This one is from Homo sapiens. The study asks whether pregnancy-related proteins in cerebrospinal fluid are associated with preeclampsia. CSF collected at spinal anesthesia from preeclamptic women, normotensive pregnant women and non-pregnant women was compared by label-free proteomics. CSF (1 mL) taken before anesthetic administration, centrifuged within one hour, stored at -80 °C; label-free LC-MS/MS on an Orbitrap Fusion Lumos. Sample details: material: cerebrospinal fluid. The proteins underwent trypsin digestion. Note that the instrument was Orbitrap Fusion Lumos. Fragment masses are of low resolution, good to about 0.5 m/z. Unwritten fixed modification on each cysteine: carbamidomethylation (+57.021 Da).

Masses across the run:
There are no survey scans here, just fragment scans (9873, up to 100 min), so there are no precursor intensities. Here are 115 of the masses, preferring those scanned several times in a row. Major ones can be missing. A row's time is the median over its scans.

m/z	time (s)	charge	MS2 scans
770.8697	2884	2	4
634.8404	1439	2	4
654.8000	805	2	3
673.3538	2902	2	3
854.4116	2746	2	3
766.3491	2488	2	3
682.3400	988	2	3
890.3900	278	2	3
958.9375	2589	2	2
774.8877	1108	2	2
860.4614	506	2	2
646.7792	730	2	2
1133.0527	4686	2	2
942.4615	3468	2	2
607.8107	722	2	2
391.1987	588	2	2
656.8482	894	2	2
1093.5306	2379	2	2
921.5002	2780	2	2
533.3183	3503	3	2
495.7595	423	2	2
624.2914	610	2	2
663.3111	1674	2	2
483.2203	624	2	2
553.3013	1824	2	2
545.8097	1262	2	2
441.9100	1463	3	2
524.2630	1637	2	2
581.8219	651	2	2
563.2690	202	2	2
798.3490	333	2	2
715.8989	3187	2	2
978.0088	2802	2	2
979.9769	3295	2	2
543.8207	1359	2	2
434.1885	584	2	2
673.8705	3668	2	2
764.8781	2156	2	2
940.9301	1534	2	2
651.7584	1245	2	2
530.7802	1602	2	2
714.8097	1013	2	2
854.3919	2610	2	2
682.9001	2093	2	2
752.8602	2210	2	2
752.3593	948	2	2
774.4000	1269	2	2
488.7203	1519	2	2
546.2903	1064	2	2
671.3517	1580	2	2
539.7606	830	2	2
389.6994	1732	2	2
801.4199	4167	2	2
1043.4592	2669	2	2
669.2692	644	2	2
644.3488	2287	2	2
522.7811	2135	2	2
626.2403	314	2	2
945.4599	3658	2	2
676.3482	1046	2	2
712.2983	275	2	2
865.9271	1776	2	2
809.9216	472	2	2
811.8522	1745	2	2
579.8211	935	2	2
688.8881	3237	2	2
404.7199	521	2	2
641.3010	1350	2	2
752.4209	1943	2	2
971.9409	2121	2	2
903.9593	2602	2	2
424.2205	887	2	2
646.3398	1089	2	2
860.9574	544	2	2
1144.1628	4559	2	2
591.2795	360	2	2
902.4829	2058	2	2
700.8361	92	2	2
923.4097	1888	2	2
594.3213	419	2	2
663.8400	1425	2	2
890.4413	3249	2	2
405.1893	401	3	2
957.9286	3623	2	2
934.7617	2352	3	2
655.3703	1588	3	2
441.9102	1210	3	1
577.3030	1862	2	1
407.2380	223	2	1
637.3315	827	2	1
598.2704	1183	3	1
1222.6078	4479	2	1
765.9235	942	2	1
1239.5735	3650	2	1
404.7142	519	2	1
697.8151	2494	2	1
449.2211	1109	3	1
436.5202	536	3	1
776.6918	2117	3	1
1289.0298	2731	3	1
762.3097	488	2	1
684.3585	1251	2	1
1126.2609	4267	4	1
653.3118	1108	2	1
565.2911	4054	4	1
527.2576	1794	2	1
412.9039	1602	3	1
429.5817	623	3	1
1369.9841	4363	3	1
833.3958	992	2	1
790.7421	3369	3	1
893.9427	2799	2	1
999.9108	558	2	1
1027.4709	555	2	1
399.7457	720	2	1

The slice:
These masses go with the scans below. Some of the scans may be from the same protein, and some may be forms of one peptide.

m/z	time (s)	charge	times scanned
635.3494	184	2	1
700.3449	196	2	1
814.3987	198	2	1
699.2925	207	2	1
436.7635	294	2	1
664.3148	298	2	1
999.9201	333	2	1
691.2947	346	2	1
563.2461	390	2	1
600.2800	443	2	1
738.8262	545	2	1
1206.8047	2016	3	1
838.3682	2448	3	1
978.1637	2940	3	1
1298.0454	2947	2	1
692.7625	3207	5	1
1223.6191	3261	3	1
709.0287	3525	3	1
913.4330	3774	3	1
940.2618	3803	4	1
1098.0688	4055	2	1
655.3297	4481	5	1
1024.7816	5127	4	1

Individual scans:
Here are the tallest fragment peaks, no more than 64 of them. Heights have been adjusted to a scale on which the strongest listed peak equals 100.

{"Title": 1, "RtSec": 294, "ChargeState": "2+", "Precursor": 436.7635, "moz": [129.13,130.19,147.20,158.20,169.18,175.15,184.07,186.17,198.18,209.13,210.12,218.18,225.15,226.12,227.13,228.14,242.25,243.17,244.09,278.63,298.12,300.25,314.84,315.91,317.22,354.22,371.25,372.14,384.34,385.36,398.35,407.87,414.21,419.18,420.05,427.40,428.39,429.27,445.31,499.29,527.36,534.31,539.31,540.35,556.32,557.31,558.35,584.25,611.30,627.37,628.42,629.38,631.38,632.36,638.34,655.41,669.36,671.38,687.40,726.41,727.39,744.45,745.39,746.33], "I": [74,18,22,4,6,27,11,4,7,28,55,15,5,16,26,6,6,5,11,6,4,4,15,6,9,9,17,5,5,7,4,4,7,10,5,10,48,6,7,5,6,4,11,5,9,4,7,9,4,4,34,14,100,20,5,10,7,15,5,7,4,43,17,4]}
Labelled peaks:
147.20 → y1 +K
218.18 → y2 +A
317.22 → y3 +V
445.31 → y4 +Q
558.35 → y5 +L
687.40 → y6 +E
744.45 → y7 +G
186.17 → b2 +KG
556.32 → b5 +ELQ
655.41 → b6 +V
129.13 → y1-H2O
300.25 → y3-NH3
669.36 → y6-H2O
169.18 → b2-NH3
298.12 → b3-NH3
539.31 → b5-NH3
638.34 → b6-NH3
158.20 → a2
627.37 → a6
557.31 → b5 isotope
745.39 → y7 isotope
Top candidate: KGELQVAK (prob. 99%)
From: Protocadherin Fat 2 (FAT2, Q9NYQ8)

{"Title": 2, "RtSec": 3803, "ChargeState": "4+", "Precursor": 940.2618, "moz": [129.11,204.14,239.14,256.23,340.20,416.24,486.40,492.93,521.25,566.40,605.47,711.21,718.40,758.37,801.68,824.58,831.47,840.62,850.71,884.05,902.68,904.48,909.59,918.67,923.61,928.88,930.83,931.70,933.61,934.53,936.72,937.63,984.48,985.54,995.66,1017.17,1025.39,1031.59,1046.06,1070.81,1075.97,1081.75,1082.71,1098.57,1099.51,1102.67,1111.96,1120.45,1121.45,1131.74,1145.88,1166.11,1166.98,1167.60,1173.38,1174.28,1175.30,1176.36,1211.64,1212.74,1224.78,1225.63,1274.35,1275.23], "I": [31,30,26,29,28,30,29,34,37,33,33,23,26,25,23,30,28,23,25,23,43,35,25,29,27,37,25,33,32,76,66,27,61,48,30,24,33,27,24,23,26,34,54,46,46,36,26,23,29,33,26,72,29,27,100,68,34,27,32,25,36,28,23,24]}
Labelled peaks:
416.24 → y4
758.37 → y7 +LQT
984.48 → y9 +PE
1098.57 → y10 +N
1211.64 → y11 +I
884.05 → b15++
933.61 → b16++ +V
1025.39 → b18++ +PS
1131.74 → b20++ +LV
1224.78 → b22++ +SV
1274.35 → b23++ +V
129.11 → y1-H2O
1120.45 → b10-H2O
985.54 → y9 isotope
1212.74 → y11 isotope
Top candidate: KEHITLDTLSYSSYKVPSLVSVVINPELQTPATK (prob. 90%)
From: Reelin (RELN, P78509)

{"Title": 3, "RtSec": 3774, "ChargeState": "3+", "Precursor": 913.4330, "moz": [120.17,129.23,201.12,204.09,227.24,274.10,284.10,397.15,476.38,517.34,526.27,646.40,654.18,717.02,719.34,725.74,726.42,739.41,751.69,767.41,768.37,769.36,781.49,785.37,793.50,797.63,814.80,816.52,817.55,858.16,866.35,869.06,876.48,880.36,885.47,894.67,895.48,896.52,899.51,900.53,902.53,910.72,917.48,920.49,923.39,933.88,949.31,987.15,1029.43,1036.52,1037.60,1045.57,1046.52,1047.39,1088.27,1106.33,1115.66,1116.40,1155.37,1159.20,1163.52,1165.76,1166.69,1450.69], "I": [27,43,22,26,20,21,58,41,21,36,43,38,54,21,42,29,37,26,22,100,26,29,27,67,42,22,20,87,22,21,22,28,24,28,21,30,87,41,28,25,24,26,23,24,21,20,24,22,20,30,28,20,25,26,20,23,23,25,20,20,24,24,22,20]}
Labelled peaks:
476.38 → y4
646.40 → y6 +GL
793.50 → y7 +F
397.15 → y7++
1036.52 → y9 +NE
1450.69 → y13
725.74 → y13++
920.49 → y16++ +FIE
201.12 → b2 +VT
526.27 → b6
899.51 → b9 +DEE
1046.52 → b10 +F
1047.39 → b19++
717.02 → y13-H2O++
781.49 → y14-H2O++
1029.43 → b10-NH3
120.17 → immonium F
Top candidate: VTGNPGDEEFIEPSTENEFGLTSLR (prob. 90%)
From: Protein HEG homolog 1 (HEG1, Q9ULI3)

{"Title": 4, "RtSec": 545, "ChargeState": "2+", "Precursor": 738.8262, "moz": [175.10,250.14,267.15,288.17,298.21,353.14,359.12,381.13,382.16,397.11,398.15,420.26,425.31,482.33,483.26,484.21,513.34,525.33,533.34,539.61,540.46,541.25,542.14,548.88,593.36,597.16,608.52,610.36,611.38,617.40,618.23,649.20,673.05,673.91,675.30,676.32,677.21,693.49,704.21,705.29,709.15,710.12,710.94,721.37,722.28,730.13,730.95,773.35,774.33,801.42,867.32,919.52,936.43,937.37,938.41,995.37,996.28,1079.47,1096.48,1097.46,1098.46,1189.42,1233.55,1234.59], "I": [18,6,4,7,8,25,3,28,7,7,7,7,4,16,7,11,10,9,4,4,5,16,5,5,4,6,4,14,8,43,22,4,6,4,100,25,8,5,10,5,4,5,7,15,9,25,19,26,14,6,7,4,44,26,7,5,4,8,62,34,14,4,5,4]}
Labelled peaks:
175.10 → y1 +R
288.17 → y2 +I
425.31 → y3 +H
482.33 → y4 +G
610.36 → y5 +Q
773.35 → y6 +Y
936.43 → y7 +Y
1096.48 → y8 +C
548.88 → y8++
1233.55 → y9 +H
617.40 → y9++
381.13 → b4
541.25 → b5 +C
704.21 → b6 +Y
867.32 → b7 +Y
995.37 → b8 +Q
1189.42 → b10 +GH
593.36 → y5-NH3
1079.47 → y8-NH3
353.14 → a4
730.13 → p-H2O++
382.16 → b4 isotope
542.14 → b5 isotope
705.29 → b6 isotope
774.33 → y6 isotope
937.37 → y7 isotope
996.28 → b8 isotope
1097.46 → y8 isotope
1234.59 → y9 isotope
Top candidate: GGEHCYYQGHIR (prob. 99%)
From: Disintegrin and metalloproteinase domain-containing protein 22 (ADAM22, Q9P0K1)

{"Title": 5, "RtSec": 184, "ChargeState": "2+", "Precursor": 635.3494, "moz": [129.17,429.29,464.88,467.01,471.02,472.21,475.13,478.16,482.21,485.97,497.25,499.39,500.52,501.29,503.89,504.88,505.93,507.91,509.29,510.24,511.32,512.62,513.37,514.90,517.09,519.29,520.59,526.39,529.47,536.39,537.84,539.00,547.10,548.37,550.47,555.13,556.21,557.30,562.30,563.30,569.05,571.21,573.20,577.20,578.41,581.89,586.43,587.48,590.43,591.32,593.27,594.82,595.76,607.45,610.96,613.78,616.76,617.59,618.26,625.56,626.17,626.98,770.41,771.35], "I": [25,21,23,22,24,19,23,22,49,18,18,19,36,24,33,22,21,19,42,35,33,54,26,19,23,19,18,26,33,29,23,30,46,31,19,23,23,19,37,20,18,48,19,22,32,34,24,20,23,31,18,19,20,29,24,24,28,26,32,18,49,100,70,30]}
Labelled peaks:
770.41 → y9
429.29 → b4
500.52 → b5 +A
771.35 → y9 isotope
Top candidate: KGDKAPGGGGANLK (prob. 90%)
From: C-type natriuretic peptide (NPPC, P23582)

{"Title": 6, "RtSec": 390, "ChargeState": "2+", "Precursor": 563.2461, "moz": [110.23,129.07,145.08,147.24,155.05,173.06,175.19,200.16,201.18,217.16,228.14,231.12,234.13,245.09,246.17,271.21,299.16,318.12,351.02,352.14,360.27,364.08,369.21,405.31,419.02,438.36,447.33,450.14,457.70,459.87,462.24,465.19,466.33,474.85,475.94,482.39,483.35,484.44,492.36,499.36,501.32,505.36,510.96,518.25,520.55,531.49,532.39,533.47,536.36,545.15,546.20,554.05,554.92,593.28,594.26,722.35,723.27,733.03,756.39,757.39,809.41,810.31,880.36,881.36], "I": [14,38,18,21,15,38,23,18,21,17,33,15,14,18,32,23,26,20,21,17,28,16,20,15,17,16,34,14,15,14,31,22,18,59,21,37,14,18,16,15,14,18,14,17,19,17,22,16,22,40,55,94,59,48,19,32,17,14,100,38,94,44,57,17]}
Labelled peaks:
175.19 → y1 +R
462.24 → y4 +GTE
593.28 → y5 +M
722.35 → y6 +E
809.41 → y7 +S
880.36 → y8 +A
145.08 → b2 +SG
246.17 → b3 +T
228.14 → b3-H2O
299.16 → b4-H2O
405.31 → y3 or y7++
554.05 → p-H2O++
594.26 → y5 isotope
723.27 → y6 isotope
810.31 → y7 isotope
881.36 → y8 isotope
Top candidate: SGTASEMGTER (prob. 99%)
From: Protein HEG homolog 1 (HEG1, Q9ULI3)

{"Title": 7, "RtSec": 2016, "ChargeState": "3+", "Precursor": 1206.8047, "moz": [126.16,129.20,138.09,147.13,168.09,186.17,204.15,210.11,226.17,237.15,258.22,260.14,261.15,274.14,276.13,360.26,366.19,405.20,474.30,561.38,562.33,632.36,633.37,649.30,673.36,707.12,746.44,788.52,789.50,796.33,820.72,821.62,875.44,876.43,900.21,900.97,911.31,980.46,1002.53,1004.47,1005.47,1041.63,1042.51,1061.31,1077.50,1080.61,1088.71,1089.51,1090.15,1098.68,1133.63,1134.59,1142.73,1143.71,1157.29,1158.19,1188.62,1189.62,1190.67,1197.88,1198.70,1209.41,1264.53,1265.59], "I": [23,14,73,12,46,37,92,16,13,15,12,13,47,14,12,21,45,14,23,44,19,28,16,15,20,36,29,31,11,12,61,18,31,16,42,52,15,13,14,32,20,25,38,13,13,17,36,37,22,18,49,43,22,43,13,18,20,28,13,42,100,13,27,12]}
Labelled peaks:
147.13 → y1 +K
261.15 → y2 +N
360.26 → y3 +V
474.30 → y4 +N
561.38 → y5 +S
632.36 → y6 +A
746.44 → y7 +N
875.44 → y8 +E
1004.47 → y9 +E
1133.63 → y10 +E
1264.53 → y11 +M
276.13 → b2 +M[Oxidation]Q
405.20 → b3 +E
649.30 → b5 +DE
796.33 → b6 +F
911.31 → b7 +D
129.20 → y1-H2O
562.33 → y5 isotope
876.43 → y8 isotope
1005.47 → y9 isotope
1134.59 → y10 isotope
1265.59 → y11 isotope
Top candidate: M[Oxidation]QEDEFDQGNQEQEDNSNAEMEEENASNVNK (prob. 98%)
From: SPARC-like protein 1 (SPARCL1, Q14515)

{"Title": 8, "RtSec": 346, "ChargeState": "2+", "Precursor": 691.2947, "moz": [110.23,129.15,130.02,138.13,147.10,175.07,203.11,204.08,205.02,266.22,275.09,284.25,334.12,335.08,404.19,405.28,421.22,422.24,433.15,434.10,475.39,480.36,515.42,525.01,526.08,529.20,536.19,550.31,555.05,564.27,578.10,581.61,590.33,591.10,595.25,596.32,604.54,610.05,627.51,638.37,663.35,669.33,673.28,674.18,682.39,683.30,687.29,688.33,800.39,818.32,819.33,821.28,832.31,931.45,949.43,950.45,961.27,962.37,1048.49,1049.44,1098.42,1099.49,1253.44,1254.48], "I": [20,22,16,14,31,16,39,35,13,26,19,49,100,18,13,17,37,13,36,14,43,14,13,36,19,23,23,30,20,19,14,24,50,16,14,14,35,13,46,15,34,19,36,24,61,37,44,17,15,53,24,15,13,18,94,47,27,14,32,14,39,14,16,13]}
Labelled peaks:
147.10 → y1 +K
284.25 → y2 +H
421.22 → y3 +H
550.31 → y4 +E
687.29 → y5 +H
818.32 → y6 +M
949.43 → y7 +M
475.39 → y7++
1048.49 → y8 +V
525.01 → y8++
590.33 → y9++ +M
203.11 → b2 +SD
334.12 → b3 +M
433.15 → b4 +V
564.27 → b5 +M
832.31 → b7 +MH
961.27 → b8 +E
1098.42 → b9 +H
129.15 → y1-H2O
266.22 → y2-H2O
404.19 → y3-NH3
669.33 → y5-H2O
800.39 → y6-H2O
175.07 → a2
405.28 → a4
536.19 → a5
682.39 → p-H2O++
422.24 → y3 isotope
434.10 → b4 isotope
688.33 → y5 isotope
819.33 → y6 isotope
950.45 → y7 isotope
962.37 → b8 isotope
1049.44 → y8 isotope
1099.49 → b9 isotope
Top candidate: SDMVMMHEHHK (prob. 99%)
From: Peptidyl-glycine alpha-amidating monooxygenase (PAM, P19021)

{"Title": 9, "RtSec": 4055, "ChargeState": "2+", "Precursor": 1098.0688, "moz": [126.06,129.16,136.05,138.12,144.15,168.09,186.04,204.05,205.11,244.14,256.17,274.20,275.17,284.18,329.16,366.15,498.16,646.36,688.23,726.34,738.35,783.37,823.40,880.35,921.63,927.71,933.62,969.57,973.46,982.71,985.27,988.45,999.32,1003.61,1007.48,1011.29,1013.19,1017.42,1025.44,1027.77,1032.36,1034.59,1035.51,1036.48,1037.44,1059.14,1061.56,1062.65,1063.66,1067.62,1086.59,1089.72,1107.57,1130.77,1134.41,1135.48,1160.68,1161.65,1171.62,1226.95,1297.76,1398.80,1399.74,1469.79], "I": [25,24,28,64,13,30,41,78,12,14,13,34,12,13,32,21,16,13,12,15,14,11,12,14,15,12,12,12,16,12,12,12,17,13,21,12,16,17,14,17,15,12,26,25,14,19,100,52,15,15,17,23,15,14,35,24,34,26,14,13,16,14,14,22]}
Labelled peaks:
329.16 → y3 +PGR
738.35 → y6 +FYV
1061.56 → y9 +PLI
1160.68 → y10 +V
1297.76 → y11 +H
1398.80 → y12 +T
1469.79 → y13 +A
726.34 → b6
1035.51 → b9 +ATH
1134.41 → b10 +V
982.71 → b17++
880.35 → b8-H2O
1017.42 → b9-H2O
1062.65 → y9 isotope
1135.48 → b10 isotope
1161.65 → y10 isotope
1399.74 → y12 isotope
Top candidate: YSNFDVATHVPLIFYVPGR (prob. 99%)
From: Iduronate 2-sulfatase (IDS, P22304)

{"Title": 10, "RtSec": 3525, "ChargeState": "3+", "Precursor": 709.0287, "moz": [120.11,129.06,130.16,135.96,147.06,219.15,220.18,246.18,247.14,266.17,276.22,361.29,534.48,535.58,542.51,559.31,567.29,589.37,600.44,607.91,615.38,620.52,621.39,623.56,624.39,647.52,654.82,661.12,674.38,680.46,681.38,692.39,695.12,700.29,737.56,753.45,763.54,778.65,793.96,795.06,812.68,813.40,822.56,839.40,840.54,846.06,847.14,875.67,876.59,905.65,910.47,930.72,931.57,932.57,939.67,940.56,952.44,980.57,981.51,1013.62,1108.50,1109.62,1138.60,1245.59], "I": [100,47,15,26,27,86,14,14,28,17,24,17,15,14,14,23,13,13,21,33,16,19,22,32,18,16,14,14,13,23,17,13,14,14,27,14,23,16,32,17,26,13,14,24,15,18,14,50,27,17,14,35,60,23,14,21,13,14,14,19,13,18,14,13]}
Labelled peaks:
147.06 → y1 +K
246.18 → y2 +V
615.38 → y5 +LQQ
778.65 → y6 +Y
875.67 → y7 +P
1013.62 → y18++
674.38 → b13++
812.68 → b15++ +YL
940.56 → b17++ +QQ
129.06 → y1-H2O
931.57 → b17-H2O++
135.96 → immonium Y
Top candidate: VCILLDTSGSM[Oxidation]GPYLQQVK (prob. 90%)
From: von Willebrand factor A domain-containing protein 3A (VWA3A, A6NCI4)

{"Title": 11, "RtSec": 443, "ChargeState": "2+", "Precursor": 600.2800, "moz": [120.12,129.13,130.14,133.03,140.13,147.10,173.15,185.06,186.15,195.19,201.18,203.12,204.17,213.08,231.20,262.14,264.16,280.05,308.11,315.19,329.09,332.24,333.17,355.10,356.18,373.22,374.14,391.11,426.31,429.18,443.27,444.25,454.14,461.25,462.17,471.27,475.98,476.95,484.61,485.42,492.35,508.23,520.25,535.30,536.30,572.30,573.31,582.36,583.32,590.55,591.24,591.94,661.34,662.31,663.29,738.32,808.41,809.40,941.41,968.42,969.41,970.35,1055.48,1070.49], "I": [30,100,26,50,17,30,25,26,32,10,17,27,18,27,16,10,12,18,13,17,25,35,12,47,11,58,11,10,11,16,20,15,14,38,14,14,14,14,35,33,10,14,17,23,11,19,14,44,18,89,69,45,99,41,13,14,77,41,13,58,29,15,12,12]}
Labelled peaks:
147.10 → y1 +K
332.24 → y3 +GK
461.25 → y4 +E
661.34 → y6 +AE
808.41 → y7 +F
968.42 → y8 +C
484.61 → y8++
535.30 → y9++ +T
231.20 → b2 +ET
391.11 → b3 +C
738.32 → b6 +FAE
129.13 → y1-H2O
315.19 → y3-NH3
443.27 → y4-H2O
572.30 → y5-H2O
213.08 → b2-H2O
520.25 → b4-H2O
203.12 → a2
590.55 → p-H2O++
120.12 → immonium F
462.17 → y4 isotope
662.31 → y6 isotope
809.40 → y7 isotope
969.41 → y8 isotope
Top candidate: ETCFAEEGKK at M+1 (prob. 90%)
From: Albumin (ALB, P02768)

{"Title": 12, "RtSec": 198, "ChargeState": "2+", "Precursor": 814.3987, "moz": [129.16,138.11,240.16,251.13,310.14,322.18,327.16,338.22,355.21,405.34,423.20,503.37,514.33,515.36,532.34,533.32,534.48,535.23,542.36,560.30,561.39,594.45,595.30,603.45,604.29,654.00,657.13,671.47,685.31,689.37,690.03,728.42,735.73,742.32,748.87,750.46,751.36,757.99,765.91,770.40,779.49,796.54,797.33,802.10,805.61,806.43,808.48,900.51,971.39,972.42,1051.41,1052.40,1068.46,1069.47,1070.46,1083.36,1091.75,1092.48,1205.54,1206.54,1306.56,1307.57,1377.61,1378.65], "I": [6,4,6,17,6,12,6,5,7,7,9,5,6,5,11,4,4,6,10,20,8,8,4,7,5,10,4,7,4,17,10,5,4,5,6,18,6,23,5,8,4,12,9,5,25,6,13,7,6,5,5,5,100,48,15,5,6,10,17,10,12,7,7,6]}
Labelled peaks:
742.32 → y6
900.51 → y8 +GT
971.39 → y9 +A
1068.46 → y10 +P
1205.54 → y11 +H
1306.56 → y12 +T
654.00 → y12++
1377.61 → y13 +A
689.37 → y13++
757.99 → y14++ +H
251.13 → b2 +LH
322.18 → b3 +A
423.20 → b4 +T
560.30 → b5 +H
728.42 → b7 +PA
1051.41 → y10-NH3
748.87 → y14-H2O++
405.34 → b4-H2O
542.36 → b5-H2O
532.34 → a5
805.61 → p-H2O++
561.39 → b5 isotope
972.42 → y9 isotope
1069.47 → y10 isotope
1206.54 → y11 isotope
1307.57 → y12 isotope
1378.65 → y13 isotope
Top candidate: LHATHPAGTAHQACR (prob. 99%)
From: Transmembrane protein 132A (TMEM132A, Q24JP5)

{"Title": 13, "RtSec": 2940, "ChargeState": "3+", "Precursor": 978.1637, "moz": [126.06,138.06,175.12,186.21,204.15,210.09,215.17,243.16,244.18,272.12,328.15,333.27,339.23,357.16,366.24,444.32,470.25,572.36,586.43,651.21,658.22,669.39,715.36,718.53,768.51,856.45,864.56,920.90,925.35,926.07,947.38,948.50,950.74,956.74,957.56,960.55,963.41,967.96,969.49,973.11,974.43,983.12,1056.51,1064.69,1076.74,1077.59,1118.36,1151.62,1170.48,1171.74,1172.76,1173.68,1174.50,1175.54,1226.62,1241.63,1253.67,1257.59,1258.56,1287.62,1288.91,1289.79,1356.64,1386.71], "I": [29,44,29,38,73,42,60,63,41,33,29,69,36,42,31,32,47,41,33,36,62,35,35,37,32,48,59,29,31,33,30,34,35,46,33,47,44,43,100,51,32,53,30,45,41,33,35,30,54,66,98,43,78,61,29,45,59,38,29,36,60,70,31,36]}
Labelled peaks:
444.32 → y4
572.36 → y5 +K
856.45 → y15++
983.12 → y17++ +PR
1064.69 → y18++ +Y
1253.67 → y21++ +YSQ
243.16 → b2 +EL
920.90 → b16-H2O++
215.17 → a2
328.15 → a3
Top candidate: ELIAYSQYPRPSDIPQWNSDKPSLK (prob. 90%)
From: Iduronate 2-sulfatase (IDS, P22304)

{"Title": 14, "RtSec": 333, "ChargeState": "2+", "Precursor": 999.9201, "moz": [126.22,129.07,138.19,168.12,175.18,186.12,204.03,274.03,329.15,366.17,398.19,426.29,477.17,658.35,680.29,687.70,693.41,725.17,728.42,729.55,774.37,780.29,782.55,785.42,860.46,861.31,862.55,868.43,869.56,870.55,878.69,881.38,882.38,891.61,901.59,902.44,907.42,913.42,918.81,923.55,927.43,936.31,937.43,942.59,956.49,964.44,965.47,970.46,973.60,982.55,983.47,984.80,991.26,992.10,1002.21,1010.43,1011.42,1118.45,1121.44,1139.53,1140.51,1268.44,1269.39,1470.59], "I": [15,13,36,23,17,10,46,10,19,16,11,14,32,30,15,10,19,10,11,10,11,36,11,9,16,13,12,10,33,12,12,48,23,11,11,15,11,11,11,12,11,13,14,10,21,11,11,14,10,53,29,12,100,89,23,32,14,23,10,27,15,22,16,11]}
Labelled peaks:
175.18 → y1 +R
477.17 → y4 +GNM
693.41 → y6 +SE
780.29 → y7 +S
881.38 → y8 +T
1010.43 → y9 +E
1139.53 → y10 +E
1268.44 → y11 +E
329.15 → b3 +KAE
860.46 → b8
1118.45 → b10 +EE
1121.44 → y10-H2O
426.29 → b4-NH3
991.26 → p-H2O++
882.38 → y8 isotope
1011.42 → y9 isotope
1140.51 → y10 isotope
1269.39 → y11 isotope
Top candidate: KAENSSNEEETSSEGNMR (prob. 99%)
From: SPARC-like protein 1 (SPARCL1, Q14515)

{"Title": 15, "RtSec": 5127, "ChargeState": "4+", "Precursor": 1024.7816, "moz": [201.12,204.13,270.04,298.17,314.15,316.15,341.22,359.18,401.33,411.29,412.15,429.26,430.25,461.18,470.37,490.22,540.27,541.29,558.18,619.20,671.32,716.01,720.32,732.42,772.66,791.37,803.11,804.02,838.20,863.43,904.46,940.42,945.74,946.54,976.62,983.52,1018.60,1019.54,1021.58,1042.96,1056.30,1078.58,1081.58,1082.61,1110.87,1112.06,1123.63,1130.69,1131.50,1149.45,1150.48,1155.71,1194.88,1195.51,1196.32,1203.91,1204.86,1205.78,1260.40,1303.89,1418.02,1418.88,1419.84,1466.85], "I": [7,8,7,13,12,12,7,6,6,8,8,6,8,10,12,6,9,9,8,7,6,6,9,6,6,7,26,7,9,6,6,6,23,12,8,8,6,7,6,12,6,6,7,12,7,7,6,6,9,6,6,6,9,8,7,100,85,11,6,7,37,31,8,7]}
Labelled peaks:
490.22 → y4
619.20 → y5 +E
732.42 → y6 +I
863.43 → y7 +M
976.62 → y8 +L
1123.63 → y9 +F
1466.85 → y12 +PFV
1203.91 → y20++
803.11 → y20+++
1260.40 → y21++ +I
1303.89 → y22++ +S
1418.02 → y24++ +PM
945.74 → y24+++
983.52 → y25+++ +I
359.18 → b4
430.25 → b5 +A
558.18 → b7 +GA
1078.58 → b11
1149.45 → b12 +A
270.04 → b3-H2O
341.22 → b4-H2O
540.27 → b7-H2O
671.32 → b8-H2O
1131.50 → b12-H2O
1112.06 → b22-H2O++
1194.88 → b23++ or y20-H2O++
Top candidate: GTEAAGAMFLEAIPMSIPPEVKFNKPFVFLMIEQNTK (prob. 90%)
From: Alpha-1-antitrypsin (SERPINA1, P01009)

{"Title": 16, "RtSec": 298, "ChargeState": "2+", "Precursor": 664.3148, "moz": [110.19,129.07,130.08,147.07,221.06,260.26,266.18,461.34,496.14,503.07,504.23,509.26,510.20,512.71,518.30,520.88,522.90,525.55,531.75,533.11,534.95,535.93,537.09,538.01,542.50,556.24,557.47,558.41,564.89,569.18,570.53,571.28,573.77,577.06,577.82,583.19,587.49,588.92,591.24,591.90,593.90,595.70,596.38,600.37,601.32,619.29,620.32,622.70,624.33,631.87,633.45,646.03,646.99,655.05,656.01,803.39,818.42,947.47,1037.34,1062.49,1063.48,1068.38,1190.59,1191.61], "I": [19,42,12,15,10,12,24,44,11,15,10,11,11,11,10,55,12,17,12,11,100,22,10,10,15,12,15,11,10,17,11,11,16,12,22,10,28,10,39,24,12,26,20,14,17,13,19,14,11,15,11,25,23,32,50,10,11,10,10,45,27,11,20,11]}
Labelled peaks:
147.07 → y1 +K
260.26 → y2 +I
818.42 → y6
947.47 → y7 +E
1062.49 → y8 +D
531.75 → y8++
1190.59 → y9 +K
266.18 → b2 +HK
510.20 → b4 +DE
461.34 → b7++ +CHN
1068.38 → b8 +F
534.95 → b8++
591.24 → b9++ +I
129.07 → y1-H2O
655.05 → p-H2O++
1063.48 → y8 isotope
1191.61 → y9 isotope
Top candidate: HKDECHNFIK (prob. 99%)
From: Semaphorin-6A (SEMA6A, Q9H2E6) (or a close relative)

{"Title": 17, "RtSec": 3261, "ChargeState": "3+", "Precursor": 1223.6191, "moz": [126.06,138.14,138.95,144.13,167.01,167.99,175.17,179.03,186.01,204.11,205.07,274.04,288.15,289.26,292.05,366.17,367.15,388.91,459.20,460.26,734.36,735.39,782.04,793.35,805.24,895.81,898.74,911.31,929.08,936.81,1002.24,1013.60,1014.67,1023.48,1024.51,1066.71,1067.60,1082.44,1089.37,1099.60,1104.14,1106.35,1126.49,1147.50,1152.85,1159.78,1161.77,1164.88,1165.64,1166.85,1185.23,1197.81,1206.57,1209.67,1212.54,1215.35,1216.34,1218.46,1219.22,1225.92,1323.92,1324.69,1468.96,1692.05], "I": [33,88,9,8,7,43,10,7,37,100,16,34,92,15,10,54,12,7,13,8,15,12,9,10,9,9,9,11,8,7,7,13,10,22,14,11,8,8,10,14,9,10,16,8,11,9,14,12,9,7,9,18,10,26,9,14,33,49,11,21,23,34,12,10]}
Labelled peaks:
175.17 → y1 +R
288.15 → y2 +I
734.36 → y6
1023.48 → y9 +SSD
1013.60 → b17++
1209.67 → b21++
1323.92 → b23++ +ID
1024.51 → y9 isotope
Top candidate: FKETTRPFSNECLGTTRPVVPIDSSDFALDIR (prob. 90%)
From: Peptidyl-glycine alpha-amidating monooxygenase (PAM, P19021)

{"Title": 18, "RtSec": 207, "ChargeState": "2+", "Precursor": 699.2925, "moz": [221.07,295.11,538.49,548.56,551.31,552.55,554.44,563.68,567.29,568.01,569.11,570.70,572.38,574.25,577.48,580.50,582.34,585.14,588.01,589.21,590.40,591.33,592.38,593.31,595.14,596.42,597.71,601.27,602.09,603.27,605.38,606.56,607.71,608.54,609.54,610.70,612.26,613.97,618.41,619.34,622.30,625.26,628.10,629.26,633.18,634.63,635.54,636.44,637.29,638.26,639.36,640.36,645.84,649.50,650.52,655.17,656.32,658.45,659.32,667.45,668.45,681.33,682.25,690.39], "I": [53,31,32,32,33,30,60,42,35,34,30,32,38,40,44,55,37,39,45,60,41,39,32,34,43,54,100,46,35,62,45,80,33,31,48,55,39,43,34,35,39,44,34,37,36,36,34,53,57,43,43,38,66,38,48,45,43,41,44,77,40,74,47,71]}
Labelled peaks:
690.39 → p-H2O++
Top candidate: SDMVM[Oxidation]MHEHHK (prob. 35%); or SDMVMM[Oxidation]HEHHK (prob. 15%); or SDM[Oxidation]VMMHEHHK (prob. 5%)
From: Peptidyl-glycine alpha-amidating monooxygenase (PAM, P19021), if the peptide is right

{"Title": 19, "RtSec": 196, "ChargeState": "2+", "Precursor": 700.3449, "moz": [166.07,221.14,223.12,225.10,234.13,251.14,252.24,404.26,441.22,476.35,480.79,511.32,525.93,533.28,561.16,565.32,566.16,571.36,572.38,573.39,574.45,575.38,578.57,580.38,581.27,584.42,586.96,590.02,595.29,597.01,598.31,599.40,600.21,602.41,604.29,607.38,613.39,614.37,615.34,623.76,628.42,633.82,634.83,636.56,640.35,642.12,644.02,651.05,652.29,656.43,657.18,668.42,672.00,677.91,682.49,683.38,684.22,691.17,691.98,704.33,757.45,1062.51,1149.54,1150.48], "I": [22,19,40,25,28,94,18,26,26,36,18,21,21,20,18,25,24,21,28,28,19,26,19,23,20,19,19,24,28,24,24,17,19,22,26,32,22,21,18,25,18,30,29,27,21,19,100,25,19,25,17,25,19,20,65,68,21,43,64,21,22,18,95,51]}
Labelled peaks:
404.26 → y4
704.33 → y7 +KGD
1062.51 → y10 +DQD
1149.54 → y11 +S
575.38 → y11++
644.02 → y12++ +H
251.14 → b2 +LH
223.12 → a2
691.17 → p-H2O++
1150.48 → y11 isotope
Top candidate: LHSDQDKGDGSLK (prob. 99%)
From: Cadherin-10 (CDH10, Q9Y6N8)

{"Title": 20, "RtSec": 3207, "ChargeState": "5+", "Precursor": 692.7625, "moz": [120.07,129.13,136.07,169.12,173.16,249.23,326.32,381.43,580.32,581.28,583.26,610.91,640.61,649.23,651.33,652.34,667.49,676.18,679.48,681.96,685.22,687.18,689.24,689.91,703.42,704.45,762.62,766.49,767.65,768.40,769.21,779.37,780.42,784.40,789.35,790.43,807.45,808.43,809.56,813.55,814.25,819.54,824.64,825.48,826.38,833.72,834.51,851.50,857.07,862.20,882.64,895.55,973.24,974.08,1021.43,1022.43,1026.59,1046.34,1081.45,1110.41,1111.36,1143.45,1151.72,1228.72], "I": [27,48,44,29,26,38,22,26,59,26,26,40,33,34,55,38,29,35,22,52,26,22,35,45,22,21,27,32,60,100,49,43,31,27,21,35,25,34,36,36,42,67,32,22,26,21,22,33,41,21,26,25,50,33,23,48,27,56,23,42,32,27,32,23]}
Labelled peaks:
580.32 → y5
651.33 → y6 +A
326.32 → y6++
779.37 → y7 +Q
1151.72 → y21++
768.40 → y21+++
851.50 → y23+++ +IH
1022.43 → y27+++
1021.43 → b9
766.49 → b20+++
790.43 → b21+++ +A
857.07 → b23+++ +SL
973.24 → y26+++ or y18++
689.24 → p-H2O^5
120.07 → immonium F
136.07 → immonium Y
581.28 → y5 isotope
Top candidate: KPVAFSDYIHPVCLPDRETAASLLQAGYKGR (prob. 99%)
From: Prothrombin (F2, P00734)

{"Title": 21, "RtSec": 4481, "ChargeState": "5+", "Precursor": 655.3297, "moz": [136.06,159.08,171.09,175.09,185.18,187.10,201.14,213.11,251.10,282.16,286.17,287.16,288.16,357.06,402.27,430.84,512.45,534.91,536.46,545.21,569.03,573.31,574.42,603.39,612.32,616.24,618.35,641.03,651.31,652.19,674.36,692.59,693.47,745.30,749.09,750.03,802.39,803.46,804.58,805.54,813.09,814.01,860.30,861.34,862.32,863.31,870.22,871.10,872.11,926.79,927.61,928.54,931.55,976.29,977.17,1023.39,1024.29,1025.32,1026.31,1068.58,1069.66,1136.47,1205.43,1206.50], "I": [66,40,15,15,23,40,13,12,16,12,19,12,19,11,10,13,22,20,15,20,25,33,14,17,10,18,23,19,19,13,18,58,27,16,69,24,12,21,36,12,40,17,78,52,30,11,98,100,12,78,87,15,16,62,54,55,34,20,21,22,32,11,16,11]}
Labelled peaks:
175.09 → y1 +R
603.39 → y6
674.36 → y7 +A
745.30 → y8 +A
185.18 → b2 +AI
286.17 → b3 +T
1023.39 → b10
512.45 → b10++
1136.47 → b11 +I
569.03 → b11++
612.32 → b7-NH3
136.06 → immonium Y
1024.29 → b10 isotope
Top candidate: AITSAQGEHQINQIALSPSGTM[Oxidation]LYAASGNAVR (prob. 90%)
From: Kinesin-like protein KIF21B (KIF21B, O75037)

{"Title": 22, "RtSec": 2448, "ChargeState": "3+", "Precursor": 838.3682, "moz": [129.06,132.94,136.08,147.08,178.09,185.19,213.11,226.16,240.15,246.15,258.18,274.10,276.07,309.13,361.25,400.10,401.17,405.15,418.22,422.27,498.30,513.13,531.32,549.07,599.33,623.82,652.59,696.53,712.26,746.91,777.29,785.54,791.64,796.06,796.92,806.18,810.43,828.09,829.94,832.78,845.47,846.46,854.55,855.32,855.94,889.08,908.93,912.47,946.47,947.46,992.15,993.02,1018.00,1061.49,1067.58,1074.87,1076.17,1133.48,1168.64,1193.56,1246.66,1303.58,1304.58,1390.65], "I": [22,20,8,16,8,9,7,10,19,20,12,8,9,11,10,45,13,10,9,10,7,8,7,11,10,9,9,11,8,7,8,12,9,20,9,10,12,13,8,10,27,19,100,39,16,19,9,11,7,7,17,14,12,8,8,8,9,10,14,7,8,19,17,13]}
Labelled peaks:
147.08 → y1 +K
361.25 → y3 +TL
498.30 → y4 +H
599.33 → y5 +T
712.26 → y6 +L
1246.66 → y10
623.82 → y10++
1303.58 → y11 +G
652.59 → y11++
1390.65 → y12 +S
777.29 → y13++ +Y
854.55 → y15++ +PG
992.15 → y17++ +CD
258.18 → b2 +EQ
418.22 → b3 +C
531.32 → b4 +I
129.06 → y1-H2O
845.47 → y15-H2O++
240.15 → b2-H2O
400.10 → b3-H2O
806.18 → b6 or y14++
136.08 → immonium Y
401.17 → b3-H2O isotope
1304.58 → y11 isotope
Top candidate: EQCICDPGYSGPNCYLTHTLK (prob. 99%)
From: Reelin (RELN, P78509)

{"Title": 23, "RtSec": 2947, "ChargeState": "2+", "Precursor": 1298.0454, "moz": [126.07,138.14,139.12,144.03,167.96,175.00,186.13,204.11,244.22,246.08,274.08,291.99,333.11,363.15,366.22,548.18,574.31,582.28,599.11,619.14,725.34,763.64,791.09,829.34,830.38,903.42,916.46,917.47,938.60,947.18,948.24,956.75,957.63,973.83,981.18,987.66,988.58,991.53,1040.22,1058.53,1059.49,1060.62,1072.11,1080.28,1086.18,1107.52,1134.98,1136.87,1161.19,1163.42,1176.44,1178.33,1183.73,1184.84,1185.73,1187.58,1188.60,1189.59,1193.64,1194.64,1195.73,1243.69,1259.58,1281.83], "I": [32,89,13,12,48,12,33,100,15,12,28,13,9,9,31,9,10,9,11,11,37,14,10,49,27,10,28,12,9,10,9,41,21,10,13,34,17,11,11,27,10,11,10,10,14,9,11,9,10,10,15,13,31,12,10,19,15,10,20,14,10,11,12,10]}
Labelled peaks:
246.08 → y2 +AR
829.34 → y7
916.46 → y8 +S
987.66 → y9 +A
1058.53 → y10 +A
1187.58 → y11 +E
363.15 → b3 +MAC
175.00 → a2 or y1
830.38 → y7 isotope
917.47 → y8 isotope
988.58 → y9 isotope
1059.49 → y10 isotope
1188.60 → y11 isotope
Top candidate: MACVDINECDEAEAASPLCVNAR (prob. 90%)
From: Latent-transforming growth factor beta-binding protein 4 (LTBP4, Q8N2S1)

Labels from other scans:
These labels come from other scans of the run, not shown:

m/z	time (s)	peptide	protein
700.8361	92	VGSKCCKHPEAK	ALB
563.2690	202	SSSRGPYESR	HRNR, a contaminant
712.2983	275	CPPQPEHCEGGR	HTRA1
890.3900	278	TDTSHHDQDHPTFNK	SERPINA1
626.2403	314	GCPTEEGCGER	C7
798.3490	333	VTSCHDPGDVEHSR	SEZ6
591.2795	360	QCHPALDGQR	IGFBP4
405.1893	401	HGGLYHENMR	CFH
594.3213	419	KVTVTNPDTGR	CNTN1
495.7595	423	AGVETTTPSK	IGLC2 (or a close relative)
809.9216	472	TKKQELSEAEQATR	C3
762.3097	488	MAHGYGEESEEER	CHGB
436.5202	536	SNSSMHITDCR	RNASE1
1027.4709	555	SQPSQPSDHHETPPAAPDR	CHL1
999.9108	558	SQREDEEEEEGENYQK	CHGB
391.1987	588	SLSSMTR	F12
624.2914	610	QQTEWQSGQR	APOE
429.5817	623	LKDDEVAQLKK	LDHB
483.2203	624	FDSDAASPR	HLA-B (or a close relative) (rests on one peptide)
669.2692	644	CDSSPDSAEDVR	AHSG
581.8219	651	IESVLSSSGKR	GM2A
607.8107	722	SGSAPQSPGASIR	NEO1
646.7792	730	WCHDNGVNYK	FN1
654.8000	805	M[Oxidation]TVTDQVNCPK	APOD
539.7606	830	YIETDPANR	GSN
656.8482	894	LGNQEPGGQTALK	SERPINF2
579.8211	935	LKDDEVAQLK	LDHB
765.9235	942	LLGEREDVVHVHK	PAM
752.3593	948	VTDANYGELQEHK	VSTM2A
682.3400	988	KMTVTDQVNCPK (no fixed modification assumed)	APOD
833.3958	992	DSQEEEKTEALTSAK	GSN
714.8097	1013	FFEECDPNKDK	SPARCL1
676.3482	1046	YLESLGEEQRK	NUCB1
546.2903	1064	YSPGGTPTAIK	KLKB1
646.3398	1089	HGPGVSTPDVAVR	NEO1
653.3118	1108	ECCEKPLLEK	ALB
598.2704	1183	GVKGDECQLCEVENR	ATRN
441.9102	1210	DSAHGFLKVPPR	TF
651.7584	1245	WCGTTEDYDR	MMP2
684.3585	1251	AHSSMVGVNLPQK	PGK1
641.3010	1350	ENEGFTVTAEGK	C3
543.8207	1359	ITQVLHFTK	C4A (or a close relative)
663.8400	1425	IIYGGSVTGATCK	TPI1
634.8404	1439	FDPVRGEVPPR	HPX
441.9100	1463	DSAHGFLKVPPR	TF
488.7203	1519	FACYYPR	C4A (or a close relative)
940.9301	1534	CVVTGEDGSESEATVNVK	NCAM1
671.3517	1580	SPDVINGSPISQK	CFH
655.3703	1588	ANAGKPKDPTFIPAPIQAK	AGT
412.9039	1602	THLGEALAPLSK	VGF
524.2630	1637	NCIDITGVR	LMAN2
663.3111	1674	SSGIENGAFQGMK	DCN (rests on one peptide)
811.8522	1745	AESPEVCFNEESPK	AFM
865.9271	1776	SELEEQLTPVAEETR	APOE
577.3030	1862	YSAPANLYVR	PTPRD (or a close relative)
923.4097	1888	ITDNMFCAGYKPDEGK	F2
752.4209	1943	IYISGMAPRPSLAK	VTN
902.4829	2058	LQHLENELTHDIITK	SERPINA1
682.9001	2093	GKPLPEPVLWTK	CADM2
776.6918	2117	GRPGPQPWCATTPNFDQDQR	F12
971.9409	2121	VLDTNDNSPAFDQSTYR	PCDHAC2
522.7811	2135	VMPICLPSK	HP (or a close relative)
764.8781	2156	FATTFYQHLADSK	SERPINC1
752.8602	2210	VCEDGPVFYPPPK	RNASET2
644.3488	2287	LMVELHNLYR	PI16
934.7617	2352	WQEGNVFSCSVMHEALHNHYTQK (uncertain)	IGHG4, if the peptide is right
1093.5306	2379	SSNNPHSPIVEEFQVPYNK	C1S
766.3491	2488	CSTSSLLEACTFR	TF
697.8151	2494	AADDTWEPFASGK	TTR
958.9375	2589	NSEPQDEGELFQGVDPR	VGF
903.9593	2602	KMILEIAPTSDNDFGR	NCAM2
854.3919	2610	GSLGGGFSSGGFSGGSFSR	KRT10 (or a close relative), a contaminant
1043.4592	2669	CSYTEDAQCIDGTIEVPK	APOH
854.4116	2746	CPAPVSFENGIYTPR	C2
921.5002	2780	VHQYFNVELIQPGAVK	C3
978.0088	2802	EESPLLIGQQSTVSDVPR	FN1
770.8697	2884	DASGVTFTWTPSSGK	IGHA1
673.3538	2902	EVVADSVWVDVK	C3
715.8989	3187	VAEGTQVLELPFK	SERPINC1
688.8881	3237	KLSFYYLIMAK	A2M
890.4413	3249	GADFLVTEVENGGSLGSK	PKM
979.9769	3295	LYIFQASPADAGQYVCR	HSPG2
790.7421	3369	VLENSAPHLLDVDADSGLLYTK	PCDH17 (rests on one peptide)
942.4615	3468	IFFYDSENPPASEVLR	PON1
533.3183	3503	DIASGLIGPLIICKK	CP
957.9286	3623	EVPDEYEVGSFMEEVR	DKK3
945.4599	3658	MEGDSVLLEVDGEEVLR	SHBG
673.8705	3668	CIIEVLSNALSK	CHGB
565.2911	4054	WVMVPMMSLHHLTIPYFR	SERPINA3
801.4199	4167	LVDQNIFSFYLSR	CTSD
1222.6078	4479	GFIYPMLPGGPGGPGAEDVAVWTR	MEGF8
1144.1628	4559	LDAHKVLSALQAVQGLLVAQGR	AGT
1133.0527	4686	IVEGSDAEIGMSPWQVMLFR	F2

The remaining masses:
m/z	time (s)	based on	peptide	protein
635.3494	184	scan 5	KGDKAPGGGGANLK	NPPC
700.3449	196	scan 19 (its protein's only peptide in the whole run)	LHSDQDKGDGSLK	CDH10 (rests on one peptide)
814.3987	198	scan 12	LHATHPAGTAHQACR	TMEM132A
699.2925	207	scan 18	SDMVM[Oxidation]MHEHHK (only a guess)	PAM, if the peptide is right
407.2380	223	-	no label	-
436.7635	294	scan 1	KGELQVAK	FAT2
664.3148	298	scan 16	HKDECHNFIK	SEMA6A (or a close relative)
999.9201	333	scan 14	KAENSSNEEETSSEGNMR	SPARCL1
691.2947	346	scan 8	SDMVMMHEHHK	PAM
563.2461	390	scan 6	SGTASEMGTER	HEG1
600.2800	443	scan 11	ETCFAEEGKK at M+1	ALB
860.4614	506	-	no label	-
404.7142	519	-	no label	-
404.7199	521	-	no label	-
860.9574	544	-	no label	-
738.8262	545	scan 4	GGEHCYYQGHIR	ADAM22
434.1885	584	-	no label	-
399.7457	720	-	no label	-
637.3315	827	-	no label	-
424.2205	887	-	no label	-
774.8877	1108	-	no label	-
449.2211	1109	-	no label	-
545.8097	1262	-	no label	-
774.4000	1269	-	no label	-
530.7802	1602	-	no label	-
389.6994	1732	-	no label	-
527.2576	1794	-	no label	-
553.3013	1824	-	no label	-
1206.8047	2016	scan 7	M[Oxidation]QEDEFDQGNQEQEDNSNAEMEEENASNVNK	SPARCL1
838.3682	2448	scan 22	EQCICDPGYSGPNCYLTHTLK	RELN
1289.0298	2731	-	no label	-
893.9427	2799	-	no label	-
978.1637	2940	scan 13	ELIAYSQYPRPSDIPQWNSDKPSLK	IDS
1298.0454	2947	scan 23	MACVDINECDEAEAASPLCVNAR	LTBP4
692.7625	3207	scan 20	KPVAFSDYIHPVCLPDRETAASLLQAGYKGR	F2
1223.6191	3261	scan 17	FKETTRPFSNECLGTTRPVVPIDSSDFALDIR	PAM
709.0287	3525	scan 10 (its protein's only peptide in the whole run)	VCILLDTSGSM[Oxidation]GPYLQQVK	VWA3A (rests on one peptide)
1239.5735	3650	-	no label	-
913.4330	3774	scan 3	VTGNPGDEEFIEPSTENEFGLTSLR	HEG1
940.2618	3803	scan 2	KEHITLDTLSYSSYKVPSLVSVVINPELQTPATK	RELN
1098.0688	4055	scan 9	YSNFDVATHVPLIFYVPGR	IDS
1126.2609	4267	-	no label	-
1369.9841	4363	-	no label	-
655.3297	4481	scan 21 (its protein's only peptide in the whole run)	AITSAQGEHQINQIALSPSGTM[Oxidation]LYAASGNAVR	KIF21B (rests on one peptide)
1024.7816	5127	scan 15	GTEAAGAMFLEAIPMSIPPEVKFNKPFVFLMIEQNTK	SERPINA1

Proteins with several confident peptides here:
- Scans 2 and 22: 2 peptides of Reelin (RELN, P78509). These scans cover residues 504-537 and 2869-2889 of its 3460 residues.
- Scans 3 and 6: 2 peptides of Protein HEG homolog 1 (HEG1, Q9ULI3). These scans cover residues 228-238 and 387-411 of its 1381 residues.
- Scans 7 and 14: 2 peptides of SPARC-like protein 1 (SPARCL1, Q14515). These scans cover residues 256-286 and 409-426 of its 664 residues.
- Scans 8 and 17: 2 peptides of Peptidyl-glycine alpha-amidating monooxygenase (PAM, P19021). These scans cover residues 31-62 and 353-363 of its 973 residues. Scan 18 may belong here too.
- Scans 9 and 13: 2 peptides of Iduronate 2-sulfatase (IDS, P22304). These scans cover residues 348-366 and 459-483 of its 550 residues.